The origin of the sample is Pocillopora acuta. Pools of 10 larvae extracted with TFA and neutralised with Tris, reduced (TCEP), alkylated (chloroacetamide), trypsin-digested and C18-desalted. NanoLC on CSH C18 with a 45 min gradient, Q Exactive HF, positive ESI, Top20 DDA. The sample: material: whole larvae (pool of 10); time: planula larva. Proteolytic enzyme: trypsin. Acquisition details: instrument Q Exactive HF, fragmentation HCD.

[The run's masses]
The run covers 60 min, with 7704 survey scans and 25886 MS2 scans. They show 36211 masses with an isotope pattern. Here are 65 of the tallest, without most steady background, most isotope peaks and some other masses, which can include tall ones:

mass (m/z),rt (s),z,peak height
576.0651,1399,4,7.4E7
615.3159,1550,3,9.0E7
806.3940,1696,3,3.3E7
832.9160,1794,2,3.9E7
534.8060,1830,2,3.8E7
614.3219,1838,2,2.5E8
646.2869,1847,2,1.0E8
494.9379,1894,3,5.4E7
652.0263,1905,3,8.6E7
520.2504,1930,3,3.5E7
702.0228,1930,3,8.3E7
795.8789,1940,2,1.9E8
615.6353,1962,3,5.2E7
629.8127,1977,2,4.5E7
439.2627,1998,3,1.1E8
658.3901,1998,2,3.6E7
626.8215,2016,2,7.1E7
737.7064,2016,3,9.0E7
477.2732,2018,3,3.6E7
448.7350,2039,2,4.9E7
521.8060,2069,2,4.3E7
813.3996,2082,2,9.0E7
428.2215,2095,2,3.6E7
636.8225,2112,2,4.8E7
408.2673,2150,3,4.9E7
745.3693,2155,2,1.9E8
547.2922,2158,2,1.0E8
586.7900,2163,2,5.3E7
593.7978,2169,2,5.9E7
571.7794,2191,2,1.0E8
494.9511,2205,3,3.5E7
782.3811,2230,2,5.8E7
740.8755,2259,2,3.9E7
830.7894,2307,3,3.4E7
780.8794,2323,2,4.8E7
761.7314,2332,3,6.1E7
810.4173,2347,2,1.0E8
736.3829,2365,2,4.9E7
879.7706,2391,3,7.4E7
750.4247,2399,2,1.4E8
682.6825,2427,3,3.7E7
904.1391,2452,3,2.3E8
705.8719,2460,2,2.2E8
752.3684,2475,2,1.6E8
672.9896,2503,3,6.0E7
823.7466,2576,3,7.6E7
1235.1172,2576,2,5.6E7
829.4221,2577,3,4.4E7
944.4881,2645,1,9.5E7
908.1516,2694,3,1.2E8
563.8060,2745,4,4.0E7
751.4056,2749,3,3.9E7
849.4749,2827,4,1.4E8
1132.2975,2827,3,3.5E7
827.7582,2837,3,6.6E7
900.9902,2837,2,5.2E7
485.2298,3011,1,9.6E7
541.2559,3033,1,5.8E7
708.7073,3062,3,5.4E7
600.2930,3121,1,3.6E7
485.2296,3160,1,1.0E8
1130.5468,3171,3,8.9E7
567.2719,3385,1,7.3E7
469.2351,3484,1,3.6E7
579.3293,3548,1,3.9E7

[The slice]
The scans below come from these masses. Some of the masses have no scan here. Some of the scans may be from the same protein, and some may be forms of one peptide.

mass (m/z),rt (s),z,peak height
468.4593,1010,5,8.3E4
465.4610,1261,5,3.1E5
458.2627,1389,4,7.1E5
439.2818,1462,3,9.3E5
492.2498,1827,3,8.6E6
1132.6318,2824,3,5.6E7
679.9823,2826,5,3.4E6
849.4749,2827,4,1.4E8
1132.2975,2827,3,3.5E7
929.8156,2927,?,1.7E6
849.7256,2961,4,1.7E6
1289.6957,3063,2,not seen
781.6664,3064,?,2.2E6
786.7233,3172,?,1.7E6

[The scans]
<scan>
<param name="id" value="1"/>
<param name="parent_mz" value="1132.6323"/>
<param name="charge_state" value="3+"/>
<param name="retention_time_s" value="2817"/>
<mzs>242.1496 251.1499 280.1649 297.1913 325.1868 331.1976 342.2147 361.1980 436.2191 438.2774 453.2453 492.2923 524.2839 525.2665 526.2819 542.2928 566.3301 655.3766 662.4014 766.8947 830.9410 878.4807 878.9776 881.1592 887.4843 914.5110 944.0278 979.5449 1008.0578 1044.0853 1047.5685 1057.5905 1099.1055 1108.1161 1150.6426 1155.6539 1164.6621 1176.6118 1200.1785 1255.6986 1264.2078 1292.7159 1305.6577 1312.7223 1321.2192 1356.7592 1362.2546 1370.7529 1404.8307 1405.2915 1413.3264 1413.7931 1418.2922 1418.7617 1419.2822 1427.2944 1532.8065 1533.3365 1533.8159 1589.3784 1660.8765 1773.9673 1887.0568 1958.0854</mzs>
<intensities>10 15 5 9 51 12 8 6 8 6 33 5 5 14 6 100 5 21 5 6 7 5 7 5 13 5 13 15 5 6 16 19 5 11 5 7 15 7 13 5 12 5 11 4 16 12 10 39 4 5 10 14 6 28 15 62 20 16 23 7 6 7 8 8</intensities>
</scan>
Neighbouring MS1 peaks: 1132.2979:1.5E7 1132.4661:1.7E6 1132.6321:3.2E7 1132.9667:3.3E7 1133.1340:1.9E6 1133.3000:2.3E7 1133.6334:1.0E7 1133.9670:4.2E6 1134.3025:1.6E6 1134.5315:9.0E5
ID: HLQLAVRNDEELNKLLAGVTIAQGGVLPNIQA with an M+1 precursor - firm
Fragment ions: y3 = 331.1976 | y5 = 542.2928 | y6 = 655.3766 | b2 = 251.1499 | b4 = 492.2923 | b6 = 662.4014 | b9 = 1047.5685 | b9^2 = 524.2839 | b10 = 1176.6118 | b11 = 1305.6577 | b13^2 = 766.8947 | b14 = 1660.8765 | b14^2 = 830.9410 | b15 = 1773.9673 | b15^2 = 887.4843 | b16 = 1887.0568 | b16^2 = 944.0278 | b17 = 1958.0854 | b17^2 = 979.5449 | b18^2 = 1008.0578 | b19^2 = 1057.5905 | b20^2 = 1108.1161 | b21^2 = 1164.6621 | b22^2 = 1200.1785 | b23^2 = 1264.2078 | b24^2 = 1292.7159 | b25^2 = 1321.2192 | b26^2 = 1370.7529 | b27^2 = 1427.2944 | b30^2 = 1589.3784 | y5-17 = 525.2665 | b3-18 = 361.1980 | b15-18^2 = 878.4807 | b15-17^2 = 878.9776 | b20-18^2 = 1099.1055 | b21-18^2 = 1155.6539 | b23-17^2 = 1255.6986 | b25-17^2 = 1312.7223 | b26-17^2 = 1362.2546 | b27-18^2 = 1418.2922 | int. LQ = 242.1496 | int. LPN = 325.1868 | int. PNIQ = 453.2453

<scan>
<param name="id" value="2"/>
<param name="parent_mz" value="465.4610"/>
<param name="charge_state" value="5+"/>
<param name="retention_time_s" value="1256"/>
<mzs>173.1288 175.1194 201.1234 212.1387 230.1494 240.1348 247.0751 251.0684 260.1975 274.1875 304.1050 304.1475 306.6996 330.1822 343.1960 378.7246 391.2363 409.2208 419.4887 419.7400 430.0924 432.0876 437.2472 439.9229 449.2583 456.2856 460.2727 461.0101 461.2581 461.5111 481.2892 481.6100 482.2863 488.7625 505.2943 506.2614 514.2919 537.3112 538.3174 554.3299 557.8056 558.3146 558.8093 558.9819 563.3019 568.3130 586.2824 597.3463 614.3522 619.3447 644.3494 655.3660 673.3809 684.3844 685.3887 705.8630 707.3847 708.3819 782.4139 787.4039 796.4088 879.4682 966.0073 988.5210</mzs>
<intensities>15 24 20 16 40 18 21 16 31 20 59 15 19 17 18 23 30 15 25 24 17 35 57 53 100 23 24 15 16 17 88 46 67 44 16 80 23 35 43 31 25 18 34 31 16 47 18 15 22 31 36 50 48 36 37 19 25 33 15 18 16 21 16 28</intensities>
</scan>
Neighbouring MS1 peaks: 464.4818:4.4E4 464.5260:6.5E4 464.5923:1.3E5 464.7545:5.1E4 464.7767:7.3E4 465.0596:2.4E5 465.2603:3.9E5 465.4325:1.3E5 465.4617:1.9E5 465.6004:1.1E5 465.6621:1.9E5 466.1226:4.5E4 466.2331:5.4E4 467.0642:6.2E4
ID: TKKPAEKKPAEHPPYIDMIK with an M+2 precursor - firm
Fragment ions: y2 = 260.1975 | y3 = 391.2363 | y4 = 506.2614 | y5 = 619.3447 | y6 = 782.4139 | y7 = 879.4682 | y8^2 = 488.7625 | y12^2 = 705.8630 | b2 = 230.1494 | b6 = 655.3660 | b8^2 = 456.2856 | b12^2 = 673.3809 | b12^3 = 449.2583 | b13^3 = 481.6100 | b15^3 = 568.3130 | b17^2 = 966.0073 | b17^3 = 644.3494 | b2-18 = 212.1387 | int. PAEKK = 554.3299 | int. PPYID = 586.2824

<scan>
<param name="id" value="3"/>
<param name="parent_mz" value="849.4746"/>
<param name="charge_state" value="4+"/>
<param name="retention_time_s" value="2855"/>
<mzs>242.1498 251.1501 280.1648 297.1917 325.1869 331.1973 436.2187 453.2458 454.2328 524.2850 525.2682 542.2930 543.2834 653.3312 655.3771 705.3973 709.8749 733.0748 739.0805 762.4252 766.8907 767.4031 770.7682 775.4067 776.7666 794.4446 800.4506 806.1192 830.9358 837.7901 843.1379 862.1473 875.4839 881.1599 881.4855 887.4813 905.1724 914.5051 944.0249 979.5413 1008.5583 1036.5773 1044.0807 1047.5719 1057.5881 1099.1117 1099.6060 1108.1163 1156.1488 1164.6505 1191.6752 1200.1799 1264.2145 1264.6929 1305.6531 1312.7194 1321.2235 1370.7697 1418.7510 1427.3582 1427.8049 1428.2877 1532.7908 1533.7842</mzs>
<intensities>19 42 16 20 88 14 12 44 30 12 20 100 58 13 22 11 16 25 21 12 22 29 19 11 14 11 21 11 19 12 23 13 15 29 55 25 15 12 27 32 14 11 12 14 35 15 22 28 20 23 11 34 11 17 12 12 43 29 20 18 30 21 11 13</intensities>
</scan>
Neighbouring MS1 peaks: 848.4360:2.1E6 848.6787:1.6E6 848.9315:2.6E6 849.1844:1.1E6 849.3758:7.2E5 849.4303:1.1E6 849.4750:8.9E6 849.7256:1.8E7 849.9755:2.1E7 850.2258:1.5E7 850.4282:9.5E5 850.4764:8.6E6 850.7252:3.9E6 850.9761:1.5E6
ID: HLQLAVRNDEELNKLLAGVTIAQGGVLPNIQA - firm
Fragment ions: y3 = 331.1973 | y5 = 542.2930 | y6 = 655.3771 | b2 = 251.1501 | b9 = 1047.5719 | b9^2 = 524.2850 | b11 = 1305.6531 | b11^2 = 653.3312 | b12 = 1418.7510 | b12^2 = 709.8749 | b13 = 1532.7908 | b13^2 = 766.8907 | b14^2 = 830.9358 | b15^2 = 887.4813 | b16^2 = 944.0249 | b17^2 = 979.5413 | b19^2 = 1057.5881 | b19^3 = 705.3973 | b20^2 = 1108.1163 | b20^3 = 739.0805 | b21^2 = 1164.6505 | b21^3 = 776.7666 | b22^2 = 1200.1799 | b22^3 = 800.4506 | b23^2 = 1264.2145 | b23^3 = 843.1379 | b24^3 = 862.1473 | b25^2 = 1321.2235 | b25^3 = 881.1599 | b26^2 = 1370.7697 | y5-17 = 525.2682 | y8-17 = 794.4446 | y13-17 = 1264.6929 | b20-18^2 = 1099.1117 | b20-17^2 = 1099.6060 | b21-17^2 = 1156.1488 | b22-17^2 = 1191.6752 | b25-17^2 = 1312.7194 | int. LQ = 242.1498 | int. LPN = 325.1869 | int. PNIQ = 453.2458 | b13 M+1 = 1533.7842

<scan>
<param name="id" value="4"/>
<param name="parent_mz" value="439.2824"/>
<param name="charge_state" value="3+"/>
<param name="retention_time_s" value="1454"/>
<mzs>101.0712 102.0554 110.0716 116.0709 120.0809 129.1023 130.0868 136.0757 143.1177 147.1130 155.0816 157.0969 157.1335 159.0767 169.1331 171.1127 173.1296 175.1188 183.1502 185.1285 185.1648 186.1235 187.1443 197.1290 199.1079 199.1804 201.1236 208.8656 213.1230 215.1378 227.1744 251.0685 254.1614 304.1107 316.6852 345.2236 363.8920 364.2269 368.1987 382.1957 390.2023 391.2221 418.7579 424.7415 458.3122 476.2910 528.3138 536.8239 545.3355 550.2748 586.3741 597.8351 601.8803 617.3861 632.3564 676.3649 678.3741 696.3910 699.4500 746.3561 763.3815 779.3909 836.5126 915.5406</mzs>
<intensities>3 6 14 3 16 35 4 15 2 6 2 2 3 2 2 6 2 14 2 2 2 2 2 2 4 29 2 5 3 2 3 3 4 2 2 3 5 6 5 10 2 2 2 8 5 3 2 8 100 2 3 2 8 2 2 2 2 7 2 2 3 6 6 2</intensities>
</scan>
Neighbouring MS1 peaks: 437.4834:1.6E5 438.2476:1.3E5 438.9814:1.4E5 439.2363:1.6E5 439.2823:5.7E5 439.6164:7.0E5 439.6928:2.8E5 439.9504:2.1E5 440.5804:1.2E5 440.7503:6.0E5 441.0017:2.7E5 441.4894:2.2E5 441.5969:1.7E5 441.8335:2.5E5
ID: IIPRHLQLAVR - firm
Fragment ions: y1 = 175.1188 | y3 = 345.2236 | y4 = 458.3122 | y5 = 586.3741 | y6 = 699.4500 | y7 = 836.5126 | y7^2 = 418.7579 | y9^2 = 545.3355 | y9^3 = 363.8920 | y10^2 = 601.8803 | b2 = 227.1744 | b5 = 617.3861 | y9-17^2 = 536.8239 | a2 = 199.1804 | int. AV-28 = 143.1177 | int. LA-28 = 157.1335 | int. AV = 171.1127 | int. LA = 185.1285 | int. PR = 254.1614 | int. PRH = 391.2221 | imm(Q) = 101.0712 | imm(H) = 110.0716 | y9^3 M+1 = 364.2269

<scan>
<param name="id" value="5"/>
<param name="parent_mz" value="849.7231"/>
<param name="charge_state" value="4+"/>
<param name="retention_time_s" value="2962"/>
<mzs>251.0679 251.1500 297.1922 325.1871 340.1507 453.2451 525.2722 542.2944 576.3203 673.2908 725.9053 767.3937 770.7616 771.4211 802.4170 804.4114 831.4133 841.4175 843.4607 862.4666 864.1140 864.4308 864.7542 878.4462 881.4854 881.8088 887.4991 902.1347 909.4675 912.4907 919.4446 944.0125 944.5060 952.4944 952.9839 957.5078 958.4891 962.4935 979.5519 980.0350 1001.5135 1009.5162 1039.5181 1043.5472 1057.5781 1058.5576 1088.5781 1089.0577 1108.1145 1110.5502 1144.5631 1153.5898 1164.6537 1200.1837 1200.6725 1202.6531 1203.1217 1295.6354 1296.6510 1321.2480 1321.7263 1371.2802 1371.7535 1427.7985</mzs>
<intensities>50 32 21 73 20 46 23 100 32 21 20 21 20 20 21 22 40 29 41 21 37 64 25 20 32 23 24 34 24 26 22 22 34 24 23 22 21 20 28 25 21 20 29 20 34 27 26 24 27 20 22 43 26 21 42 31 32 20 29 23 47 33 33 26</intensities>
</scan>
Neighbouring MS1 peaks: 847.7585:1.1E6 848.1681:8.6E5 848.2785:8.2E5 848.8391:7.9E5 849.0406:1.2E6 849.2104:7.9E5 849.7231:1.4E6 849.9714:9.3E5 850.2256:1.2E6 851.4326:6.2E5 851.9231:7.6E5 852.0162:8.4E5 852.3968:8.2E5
ID: HLQLAVRNDEELNKLLAGVTIAQGGVLPNIQA with an M+1 precursor - tentative; alternatively HLQLAVRNDEELNKLLAGVTIAQ[Deamidated]GGVLPNIQA - speculative
The 1 Da shift has two readings: isotope or deamidation.
Fragment ions, taking the likeliest candidate: y5 = 542.2944 | b2 = 251.1500 | b15^2 = 887.4991 | b16^2 = 944.0125 | b17^2 = 979.5519 | b19^2 = 1057.5781 | b20^2 = 1108.1145 | b21^2 = 1164.6537 | b22^2 = 1200.1837 | b25^2 = 1321.2480 | y5-17 = 525.2722 | b16^2 M+1 = 944.5060

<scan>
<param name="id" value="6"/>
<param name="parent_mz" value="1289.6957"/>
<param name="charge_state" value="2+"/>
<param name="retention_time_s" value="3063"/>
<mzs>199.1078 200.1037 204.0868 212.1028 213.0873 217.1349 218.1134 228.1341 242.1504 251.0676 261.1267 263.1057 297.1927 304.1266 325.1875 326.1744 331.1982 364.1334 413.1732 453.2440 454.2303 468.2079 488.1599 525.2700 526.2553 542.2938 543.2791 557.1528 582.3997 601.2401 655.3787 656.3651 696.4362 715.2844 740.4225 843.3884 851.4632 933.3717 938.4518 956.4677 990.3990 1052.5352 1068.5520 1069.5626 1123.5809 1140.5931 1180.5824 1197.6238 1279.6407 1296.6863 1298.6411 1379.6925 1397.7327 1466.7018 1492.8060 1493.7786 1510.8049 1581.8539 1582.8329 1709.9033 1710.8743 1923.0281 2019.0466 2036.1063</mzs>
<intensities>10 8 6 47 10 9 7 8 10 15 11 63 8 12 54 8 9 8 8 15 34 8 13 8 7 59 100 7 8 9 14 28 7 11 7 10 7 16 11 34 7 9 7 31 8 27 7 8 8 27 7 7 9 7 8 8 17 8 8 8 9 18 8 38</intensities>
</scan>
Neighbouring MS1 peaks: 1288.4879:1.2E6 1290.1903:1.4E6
ID: NDEELNKLLAGVTIAQGGVLPN[Deamidated]IQA - tentative; alternatively NDEELNKLLAGVTIAQGGVLPNIQA with an M+1 precursor - speculative
The 1 Da shift has two readings: isotope or deamidation.
Fragment ions, taking the likeliest candidate: y2 = 218.1134 | y3 = 331.1982 | y5 = 543.2791 | y6 = 656.3651 | y11 = 1068.5520 | b4 = 488.1599 | b5 = 601.2401 | b6 = 715.2844 | b7 = 843.3884 | b8 = 956.4677 | b9 = 1069.5626 | b10 = 1140.5931 | b11 = 1197.6238 | b12 = 1296.6863 | b13 = 1397.7327 | b14 = 1510.8049 | b15 = 1581.8539 | b16 = 1709.9033 | b19 = 1923.0281 | b20 = 2036.1063 | y2-18 = 200.1037 | y5-17 = 526.2553 | b8-18 = 938.4518 | b9-17 = 1052.5352 | b10-17 = 1123.5809 | b11-17 = 1180.5824 | b12-17 = 1279.6407 | b14-18 = 1492.8060 | b14-17 = 1493.7786 | b20-17 = 2019.0466 | int. PN[Deamidated] = 213.0873 | int. LN = 228.1341 | int. IQ = 242.1504 | int. LPN[Deamidated] = 326.1744 | int. PN[Deamidated]IQ = 454.2303

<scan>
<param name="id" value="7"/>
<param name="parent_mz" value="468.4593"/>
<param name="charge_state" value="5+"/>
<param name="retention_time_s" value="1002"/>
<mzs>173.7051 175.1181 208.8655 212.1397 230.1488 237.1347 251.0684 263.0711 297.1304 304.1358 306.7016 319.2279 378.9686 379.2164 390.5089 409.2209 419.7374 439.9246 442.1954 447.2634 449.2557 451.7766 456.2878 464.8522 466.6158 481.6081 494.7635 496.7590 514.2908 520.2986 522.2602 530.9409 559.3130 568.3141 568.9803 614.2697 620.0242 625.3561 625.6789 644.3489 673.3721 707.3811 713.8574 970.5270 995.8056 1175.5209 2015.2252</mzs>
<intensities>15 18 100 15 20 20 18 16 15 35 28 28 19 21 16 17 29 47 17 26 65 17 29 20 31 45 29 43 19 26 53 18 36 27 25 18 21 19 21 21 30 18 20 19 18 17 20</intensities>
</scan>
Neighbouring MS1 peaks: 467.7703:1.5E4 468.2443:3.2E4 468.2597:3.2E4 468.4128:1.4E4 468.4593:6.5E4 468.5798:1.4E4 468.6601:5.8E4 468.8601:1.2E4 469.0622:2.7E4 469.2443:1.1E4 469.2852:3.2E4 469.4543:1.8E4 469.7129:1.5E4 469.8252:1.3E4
ID: TKKPAEKKPAEHPPYIDM[Oxidation]IK with an M+1 precursor - fair
Fragment ions: y4 = 522.2602 | y8^2 = 496.7590 | y12^2 = 713.8574 | b2 = 230.1488 | b8^2 = 456.2878 | b12^2 = 673.3721 | b12^3 = 449.2557 | b13^3 = 481.6081 | b15^3 = 568.3141 | b17^3 = 644.3489 | b2-18 = 212.1397 | prec-17^5 = 464.8522

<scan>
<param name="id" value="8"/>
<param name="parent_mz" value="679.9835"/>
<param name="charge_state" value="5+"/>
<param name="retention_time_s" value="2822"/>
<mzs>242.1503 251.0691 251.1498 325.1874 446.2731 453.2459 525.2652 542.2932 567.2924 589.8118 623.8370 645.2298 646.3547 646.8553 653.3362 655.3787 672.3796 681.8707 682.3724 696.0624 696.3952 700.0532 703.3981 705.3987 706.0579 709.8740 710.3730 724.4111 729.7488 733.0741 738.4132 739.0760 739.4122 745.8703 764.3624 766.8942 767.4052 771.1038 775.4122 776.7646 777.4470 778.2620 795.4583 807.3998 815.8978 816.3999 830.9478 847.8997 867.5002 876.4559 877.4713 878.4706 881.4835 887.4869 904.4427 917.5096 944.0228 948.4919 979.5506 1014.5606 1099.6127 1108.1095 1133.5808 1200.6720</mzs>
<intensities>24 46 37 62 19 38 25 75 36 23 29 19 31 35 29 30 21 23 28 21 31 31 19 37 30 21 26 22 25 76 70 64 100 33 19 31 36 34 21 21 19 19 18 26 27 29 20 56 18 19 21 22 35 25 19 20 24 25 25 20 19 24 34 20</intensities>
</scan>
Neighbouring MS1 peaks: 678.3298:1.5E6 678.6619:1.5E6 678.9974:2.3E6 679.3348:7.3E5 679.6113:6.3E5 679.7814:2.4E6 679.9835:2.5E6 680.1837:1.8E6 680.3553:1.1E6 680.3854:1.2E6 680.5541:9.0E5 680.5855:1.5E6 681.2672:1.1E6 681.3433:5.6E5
ID: HLQLAVRNDEELNKLLAGVTIAQGGVLPNIQA with an M+1 precursor - good
Fragment ions: y5 = 542.2932 | y6 = 655.3787 | b2 = 251.1498 | b11^2 = 653.3362 | b12^2 = 709.8740 | b13^2 = 766.8942 | b14^2 = 830.9478 | b15^2 = 887.4869 | b16^2 = 944.0228 | b17^2 = 979.5506 | b18^3 = 672.3796 | b19^3 = 705.3987 | b20^2 = 1108.1095 | b20^3 = 739.0760 | b21^3 = 776.7646 | y5-17 = 525.2652 | b15-18^2 = 878.4706 | b20-17^2 = 1099.6127 | int. LAG = 242.1503 | int. LPN = 325.1874 | int. PNIQ = 453.2459 | b12^2 M+1 = 710.3730 | b20^3 M+1 = 739.4122

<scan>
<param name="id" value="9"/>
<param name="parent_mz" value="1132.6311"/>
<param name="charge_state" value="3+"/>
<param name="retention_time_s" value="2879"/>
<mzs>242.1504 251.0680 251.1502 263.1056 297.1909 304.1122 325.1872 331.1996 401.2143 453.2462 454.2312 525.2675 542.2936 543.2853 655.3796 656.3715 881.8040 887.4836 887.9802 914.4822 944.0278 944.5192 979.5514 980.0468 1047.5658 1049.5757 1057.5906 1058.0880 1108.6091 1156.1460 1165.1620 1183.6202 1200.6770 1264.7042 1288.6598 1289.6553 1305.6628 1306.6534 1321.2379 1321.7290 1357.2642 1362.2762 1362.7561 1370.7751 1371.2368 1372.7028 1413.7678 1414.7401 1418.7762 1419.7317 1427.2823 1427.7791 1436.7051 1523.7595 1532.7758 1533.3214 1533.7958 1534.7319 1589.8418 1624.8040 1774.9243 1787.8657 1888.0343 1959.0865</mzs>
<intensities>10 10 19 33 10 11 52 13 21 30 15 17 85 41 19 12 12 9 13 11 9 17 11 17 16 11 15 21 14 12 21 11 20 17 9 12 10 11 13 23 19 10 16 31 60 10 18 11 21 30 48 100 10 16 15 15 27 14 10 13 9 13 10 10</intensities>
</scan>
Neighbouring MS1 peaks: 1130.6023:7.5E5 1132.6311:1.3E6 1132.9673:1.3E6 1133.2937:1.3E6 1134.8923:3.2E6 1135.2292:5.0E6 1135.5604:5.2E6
ID: HLQLAVRNDEELN[Deamidated]KLLAGVTIAQGGVLPNIQA - tentative; alternatively HLQLAVRN[Deamidated]DEELNKLLAGVTIAQGGVLPNIQA - speculative; alternatively HLQ[Deamidated]LAVRNDEELNKLLAGVTIAQGGVLPNIQA - speculative
Too few site-determining ions to place the modification firmly.
Fragment ions, taking the likeliest candidate: y3 = 331.1996 | y5 = 542.2936 | y6 = 655.3796 | b2 = 251.1502 | b9 = 1047.5658 | b11 = 1305.6628 | b13 = 1533.7958 | b15 = 1774.9243 | b15^2 = 887.9802 | b16 = 1888.0343 | b16^2 = 944.5192 | b17 = 1959.0865 | b17^2 = 980.0468 | b19^2 = 1058.0880 | b20^2 = 1108.6091 | b21^2 = 1165.1620 | b22^2 = 1200.6770 | b23^2 = 1264.7042 | b25^2 = 1321.7290 | b26^2 = 1371.2368 | b27^2 = 1427.7791 | b29^2 = 1533.3214 | y5-17 = 525.2675 | y14-18 = 1362.7561 | b19-17^2 = 1049.5757 | b21-18^2 = 1156.1460 | b27-18^2 = 1418.7762 | int. LQ = 242.1504 | int. LPN = 325.1872 | int. PNIQ = 453.2462

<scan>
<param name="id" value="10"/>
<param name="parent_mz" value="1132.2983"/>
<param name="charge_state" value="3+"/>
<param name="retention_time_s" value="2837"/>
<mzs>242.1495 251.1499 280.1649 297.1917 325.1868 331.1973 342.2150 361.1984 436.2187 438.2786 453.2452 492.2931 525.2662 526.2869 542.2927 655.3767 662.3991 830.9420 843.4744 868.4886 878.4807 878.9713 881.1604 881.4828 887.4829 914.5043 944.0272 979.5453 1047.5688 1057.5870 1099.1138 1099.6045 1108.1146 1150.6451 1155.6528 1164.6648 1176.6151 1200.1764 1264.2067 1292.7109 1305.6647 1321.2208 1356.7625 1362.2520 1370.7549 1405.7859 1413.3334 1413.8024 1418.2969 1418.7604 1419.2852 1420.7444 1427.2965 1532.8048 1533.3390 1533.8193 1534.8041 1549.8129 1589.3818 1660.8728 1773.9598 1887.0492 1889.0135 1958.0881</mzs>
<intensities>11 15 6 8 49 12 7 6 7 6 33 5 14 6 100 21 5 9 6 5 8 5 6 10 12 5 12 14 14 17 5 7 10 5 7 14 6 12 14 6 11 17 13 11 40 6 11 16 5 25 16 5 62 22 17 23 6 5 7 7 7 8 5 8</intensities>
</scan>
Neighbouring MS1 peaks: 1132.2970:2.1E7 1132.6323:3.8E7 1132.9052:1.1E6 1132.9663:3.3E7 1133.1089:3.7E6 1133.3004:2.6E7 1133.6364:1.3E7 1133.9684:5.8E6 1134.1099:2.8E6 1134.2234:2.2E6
Same neutral mass as scan 3, in a different charge state and at about the same time. Shared peaks include scan 3's b21^2, b22^2, b23^2, b25^2, b26^2, y3, y5 and y6.
ID: HLQLAVRNDEELNKLLAGVTIAQGGVLPNIQA - firm
Fragment ions: y3 = 331.1973 | y5 = 542.2927 | y6 = 655.3767 | y9 = 868.4886 | b2 = 251.1499 | b4 = 492.2931 | b6 = 662.3991 | b9 = 1047.5688 | b10 = 1176.6151 | b11 = 1305.6647 | b14 = 1660.8728 | b14^2 = 830.9420 | b15 = 1773.9598 | b15^2 = 887.4829 | b16 = 1887.0492 | b16^2 = 944.0272 | b17 = 1958.0881 | b17^2 = 979.5453 | b19^2 = 1057.5870 | b20^2 = 1108.1146 | b21^2 = 1164.6648 | b22^2 = 1200.1764 | b23^2 = 1264.2067 | b24^2 = 1292.7109 | b25^2 = 1321.2208 | b26^2 = 1370.7549 | b27^2 = 1427.2965 | b30^2 = 1589.3818 | y5-17 = 525.2662 | b3-18 = 361.1984 | b15-18^2 = 878.4807 | b15-17^2 = 878.9713 | b20-18^2 = 1099.1138 | b20-17^2 = 1099.6045 | b21-18^2 = 1155.6528 | b26-17^2 = 1362.2520 | b27-18^2 = 1418.2969 | int. LQ = 242.1495 | int. LPN = 325.1868 | int. PNIQ = 453.2452

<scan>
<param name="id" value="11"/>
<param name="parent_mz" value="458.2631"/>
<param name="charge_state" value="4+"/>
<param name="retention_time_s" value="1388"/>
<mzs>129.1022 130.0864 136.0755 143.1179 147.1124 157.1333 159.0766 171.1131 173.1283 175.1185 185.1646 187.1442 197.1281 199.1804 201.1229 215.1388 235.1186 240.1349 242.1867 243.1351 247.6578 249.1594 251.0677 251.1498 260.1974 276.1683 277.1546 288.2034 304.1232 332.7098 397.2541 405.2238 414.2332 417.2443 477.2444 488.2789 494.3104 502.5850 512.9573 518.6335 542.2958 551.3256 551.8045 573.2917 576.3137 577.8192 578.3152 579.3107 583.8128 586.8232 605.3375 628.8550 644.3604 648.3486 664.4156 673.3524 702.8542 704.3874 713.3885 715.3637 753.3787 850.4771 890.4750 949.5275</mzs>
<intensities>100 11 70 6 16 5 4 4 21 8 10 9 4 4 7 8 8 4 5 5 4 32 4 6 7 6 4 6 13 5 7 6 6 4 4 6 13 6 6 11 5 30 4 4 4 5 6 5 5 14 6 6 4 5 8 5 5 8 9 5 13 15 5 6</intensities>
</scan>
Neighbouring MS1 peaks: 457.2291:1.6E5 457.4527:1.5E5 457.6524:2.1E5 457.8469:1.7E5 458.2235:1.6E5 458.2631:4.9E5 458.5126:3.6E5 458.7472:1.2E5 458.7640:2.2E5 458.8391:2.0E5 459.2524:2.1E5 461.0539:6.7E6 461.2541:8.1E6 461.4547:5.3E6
ID: YIKANYKVGEIGPHLK - firm
Fragment ions: y1 = 147.1124 | y2 = 260.1974 | y3 = 397.2541 | y4 = 494.3104 | y4^2 = 247.6578 | y5 = 551.3256 | y5^2 = 276.1683 | y6 = 664.4156 | y6^2 = 332.7098 | y8 = 850.4771 | y11^3 = 414.2332 | y13^2 = 713.3885 | y14^3 = 518.6335 | b2 = 277.1546 | b6 = 753.3787 | b10^2 = 583.8128 | y1-18 = 129.1022 | y1-17 = 130.0864 | y2-18 = 242.1867 | y13-18^2 = 704.3874 | b5-17 = 573.2917 | a2 = 249.1594 | int. IG-28 = 143.1179 | int. IG = 171.1131 | int. EI-28 = 215.1388 | int. PH = 235.1186 | int. EI = 243.1351 | int. HL = 251.1498 | int. IGPH = 405.2238 | int. KANY = 477.2444 | imm(Y) = 136.0755

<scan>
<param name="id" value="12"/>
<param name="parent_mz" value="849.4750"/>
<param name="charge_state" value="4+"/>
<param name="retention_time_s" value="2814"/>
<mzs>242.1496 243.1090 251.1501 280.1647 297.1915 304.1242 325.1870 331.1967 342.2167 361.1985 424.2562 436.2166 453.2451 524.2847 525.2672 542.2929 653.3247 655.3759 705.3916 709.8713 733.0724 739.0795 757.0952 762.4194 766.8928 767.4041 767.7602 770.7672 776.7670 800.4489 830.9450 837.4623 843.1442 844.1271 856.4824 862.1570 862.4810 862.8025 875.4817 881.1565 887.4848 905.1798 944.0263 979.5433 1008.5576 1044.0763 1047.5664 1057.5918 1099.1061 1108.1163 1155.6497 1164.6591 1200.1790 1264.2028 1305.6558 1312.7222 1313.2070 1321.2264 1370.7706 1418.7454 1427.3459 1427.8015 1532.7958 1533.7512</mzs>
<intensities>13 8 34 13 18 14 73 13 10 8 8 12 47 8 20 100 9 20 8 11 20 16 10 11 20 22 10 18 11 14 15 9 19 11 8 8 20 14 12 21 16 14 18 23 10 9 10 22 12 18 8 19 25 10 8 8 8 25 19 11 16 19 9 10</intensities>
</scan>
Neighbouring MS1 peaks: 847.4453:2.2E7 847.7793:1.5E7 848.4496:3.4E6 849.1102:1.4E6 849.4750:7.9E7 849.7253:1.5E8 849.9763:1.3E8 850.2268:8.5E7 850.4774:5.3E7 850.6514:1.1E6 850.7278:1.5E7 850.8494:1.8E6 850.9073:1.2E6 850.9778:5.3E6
Same precursor as scan 3. The peaks in common include scan 3's b23^3, b24^3, b25^2, b25^3, b26^2, y3, y5 and y6.
ID: HLQLAVRNDEELNKLLAGVTIAQGGVLPNIQA - firm
Fragment ions: y3 = 331.1967 | y5 = 542.2929 | y6 = 655.3759 | b2 = 251.1501 | b9 = 1047.5664 | b9^2 = 524.2847 | b11 = 1305.6558 | b11^2 = 653.3247 | b12 = 1418.7454 | b12^2 = 709.8713 | b13 = 1532.7958 | b13^2 = 766.8928 | b14^2 = 830.9450 | b15^2 = 887.4848 | b16^2 = 944.0263 | b17^2 = 979.5433 | b19^2 = 1057.5918 | b19^3 = 705.3916 | b20^2 = 1108.1163 | b20^3 = 739.0795 | b21^2 = 1164.6591 | b21^3 = 776.7670 | b22^2 = 1200.1790 | b22^3 = 800.4489 | b23^2 = 1264.2028 | b23^3 = 843.1442 | b24^3 = 862.1570 | b25^2 = 1321.2264 | b25^3 = 881.1565 | b26^2 = 1370.7706 | y5-17 = 525.2672 | b3-18 = 361.1985 | b20-18^2 = 1099.1061 | b21-18^2 = 1155.6497 | b25-17^2 = 1312.7222 | int. LQ = 242.1496 | int. QGG = 243.1090 | int. LPN = 325.1870 | int. VLPN = 424.2562 | int. PNIQ = 453.2451

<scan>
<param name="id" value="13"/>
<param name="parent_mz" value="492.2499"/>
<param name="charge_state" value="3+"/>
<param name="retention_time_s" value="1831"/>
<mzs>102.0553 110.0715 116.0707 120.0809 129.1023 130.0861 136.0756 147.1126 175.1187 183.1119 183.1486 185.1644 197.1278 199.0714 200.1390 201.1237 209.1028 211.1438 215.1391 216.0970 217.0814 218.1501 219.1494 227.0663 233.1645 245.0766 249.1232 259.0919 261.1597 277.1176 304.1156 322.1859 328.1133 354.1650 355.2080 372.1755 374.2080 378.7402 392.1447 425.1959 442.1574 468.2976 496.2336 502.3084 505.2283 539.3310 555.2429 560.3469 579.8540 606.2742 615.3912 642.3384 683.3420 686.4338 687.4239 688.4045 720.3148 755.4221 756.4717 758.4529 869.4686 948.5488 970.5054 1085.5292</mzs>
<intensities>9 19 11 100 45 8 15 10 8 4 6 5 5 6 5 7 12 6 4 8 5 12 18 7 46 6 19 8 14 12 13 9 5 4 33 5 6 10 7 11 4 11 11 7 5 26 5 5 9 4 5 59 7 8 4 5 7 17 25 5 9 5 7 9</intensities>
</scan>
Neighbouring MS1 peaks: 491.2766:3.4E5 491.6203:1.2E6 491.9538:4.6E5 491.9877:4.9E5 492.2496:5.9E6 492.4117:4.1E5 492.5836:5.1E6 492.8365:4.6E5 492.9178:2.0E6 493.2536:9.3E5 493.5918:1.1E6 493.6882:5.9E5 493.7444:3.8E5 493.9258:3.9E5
ID: LFEDTNLCAIHAK - good
Fragment ions: y1 = 147.1126 | y2 = 218.1501 | y3 = 355.2080 | y4 = 468.2976 | y5 = 539.3310 | y6 = 642.3384 | y7 = 755.4221 | y8 = 869.4686 | y9 = 970.5054 | y10 = 1085.5292 | b2 = 261.1597 | b4 = 505.2283 | b5 = 606.2742 | b6 = 720.3148 | y1-18 = 129.1023 | y1-17 = 130.0861 | y2-18 = 200.1390 | y2-17 = 201.1237 | a2 = 233.1645 | int. DT-18 = 199.0714 | int. HA = 209.1028 | int. TN = 216.0970 | int. DT = 217.0814 | int. ED-18 = 227.0663 | int. ED = 245.0766 | int. FE-28 = 249.1232 | int. FE = 277.1176 | int. AIH = 322.1859 | int. FED = 392.1447 | int. CAIH = 425.1959 | imm(E) = 102.0553 | imm(H) = 110.0715 | imm(F) = 120.0809

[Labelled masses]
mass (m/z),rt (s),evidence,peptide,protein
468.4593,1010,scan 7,TKKPAEKKPAEHPPYIDM[Oxidation]IK with an M+1 precursor (uncertain),"H15 domain-containing protein (A0AAU9WG57), if the peptide is right"
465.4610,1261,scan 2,TKKPAEKKPAEHPPYIDMIK with an M+2 precursor,H15 domain-containing protein (A0AAU9WG57)
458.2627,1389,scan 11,YIKANYKVGEIGPHLK,H15 domain-containing protein (A0AAU9WG57)
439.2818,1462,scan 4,IIPRHLQLAVR,H15 domain-containing protein (A0AAU9WG57)
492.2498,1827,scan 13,LFEDTNLCAIHAK,H15 domain-containing protein (A0AAU9WG57)
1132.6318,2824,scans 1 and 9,HLQLAVRNDEELNKLLAGVTIAQGGVLPNIQA with an M+1 precursor,H15 domain-containing protein (A0AAU9WG57)
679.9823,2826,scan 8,HLQLAVRNDEELNKLLAGVTIAQGGVLPNIQA with an M+1 precursor,H15 domain-containing protein (A0AAU9WG57)
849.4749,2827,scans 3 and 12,HLQLAVRNDEELNKLLAGVTIAQGGVLPNIQA,H15 domain-containing protein (A0AAU9WG57)
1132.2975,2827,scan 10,HLQLAVRNDEELNKLLAGVTIAQGGVLPNIQA,H15 domain-containing protein (A0AAU9WG57)
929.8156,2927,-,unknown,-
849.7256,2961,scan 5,HLQLAVRNDEELNKLLAGVTIAQGGVLPNIQA with an M+1 precursor (only a guess),"H15 domain-containing protein (A0AAU9WG57), if the peptide is right"
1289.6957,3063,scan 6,NDEELNKLLAGVTIAQGGVLPN[Deamidated]IQA (uncertain),H15 domain-containing protein (A0AAU9WG57)
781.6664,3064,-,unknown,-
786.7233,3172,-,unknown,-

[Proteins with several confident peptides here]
- Scans 1, 2, 3, 4, 6, 8, 10, 11, 12 and 13: 6 peptides of H15 domain-containing protein (PMEA_00006914, A0AAU9WG57, Pocillopora meandrina). These scans cover residues 196-231, 357-369, 381-400 and 420-435 of its 562 residues. Scans 5, 7 and 9 may belong here too.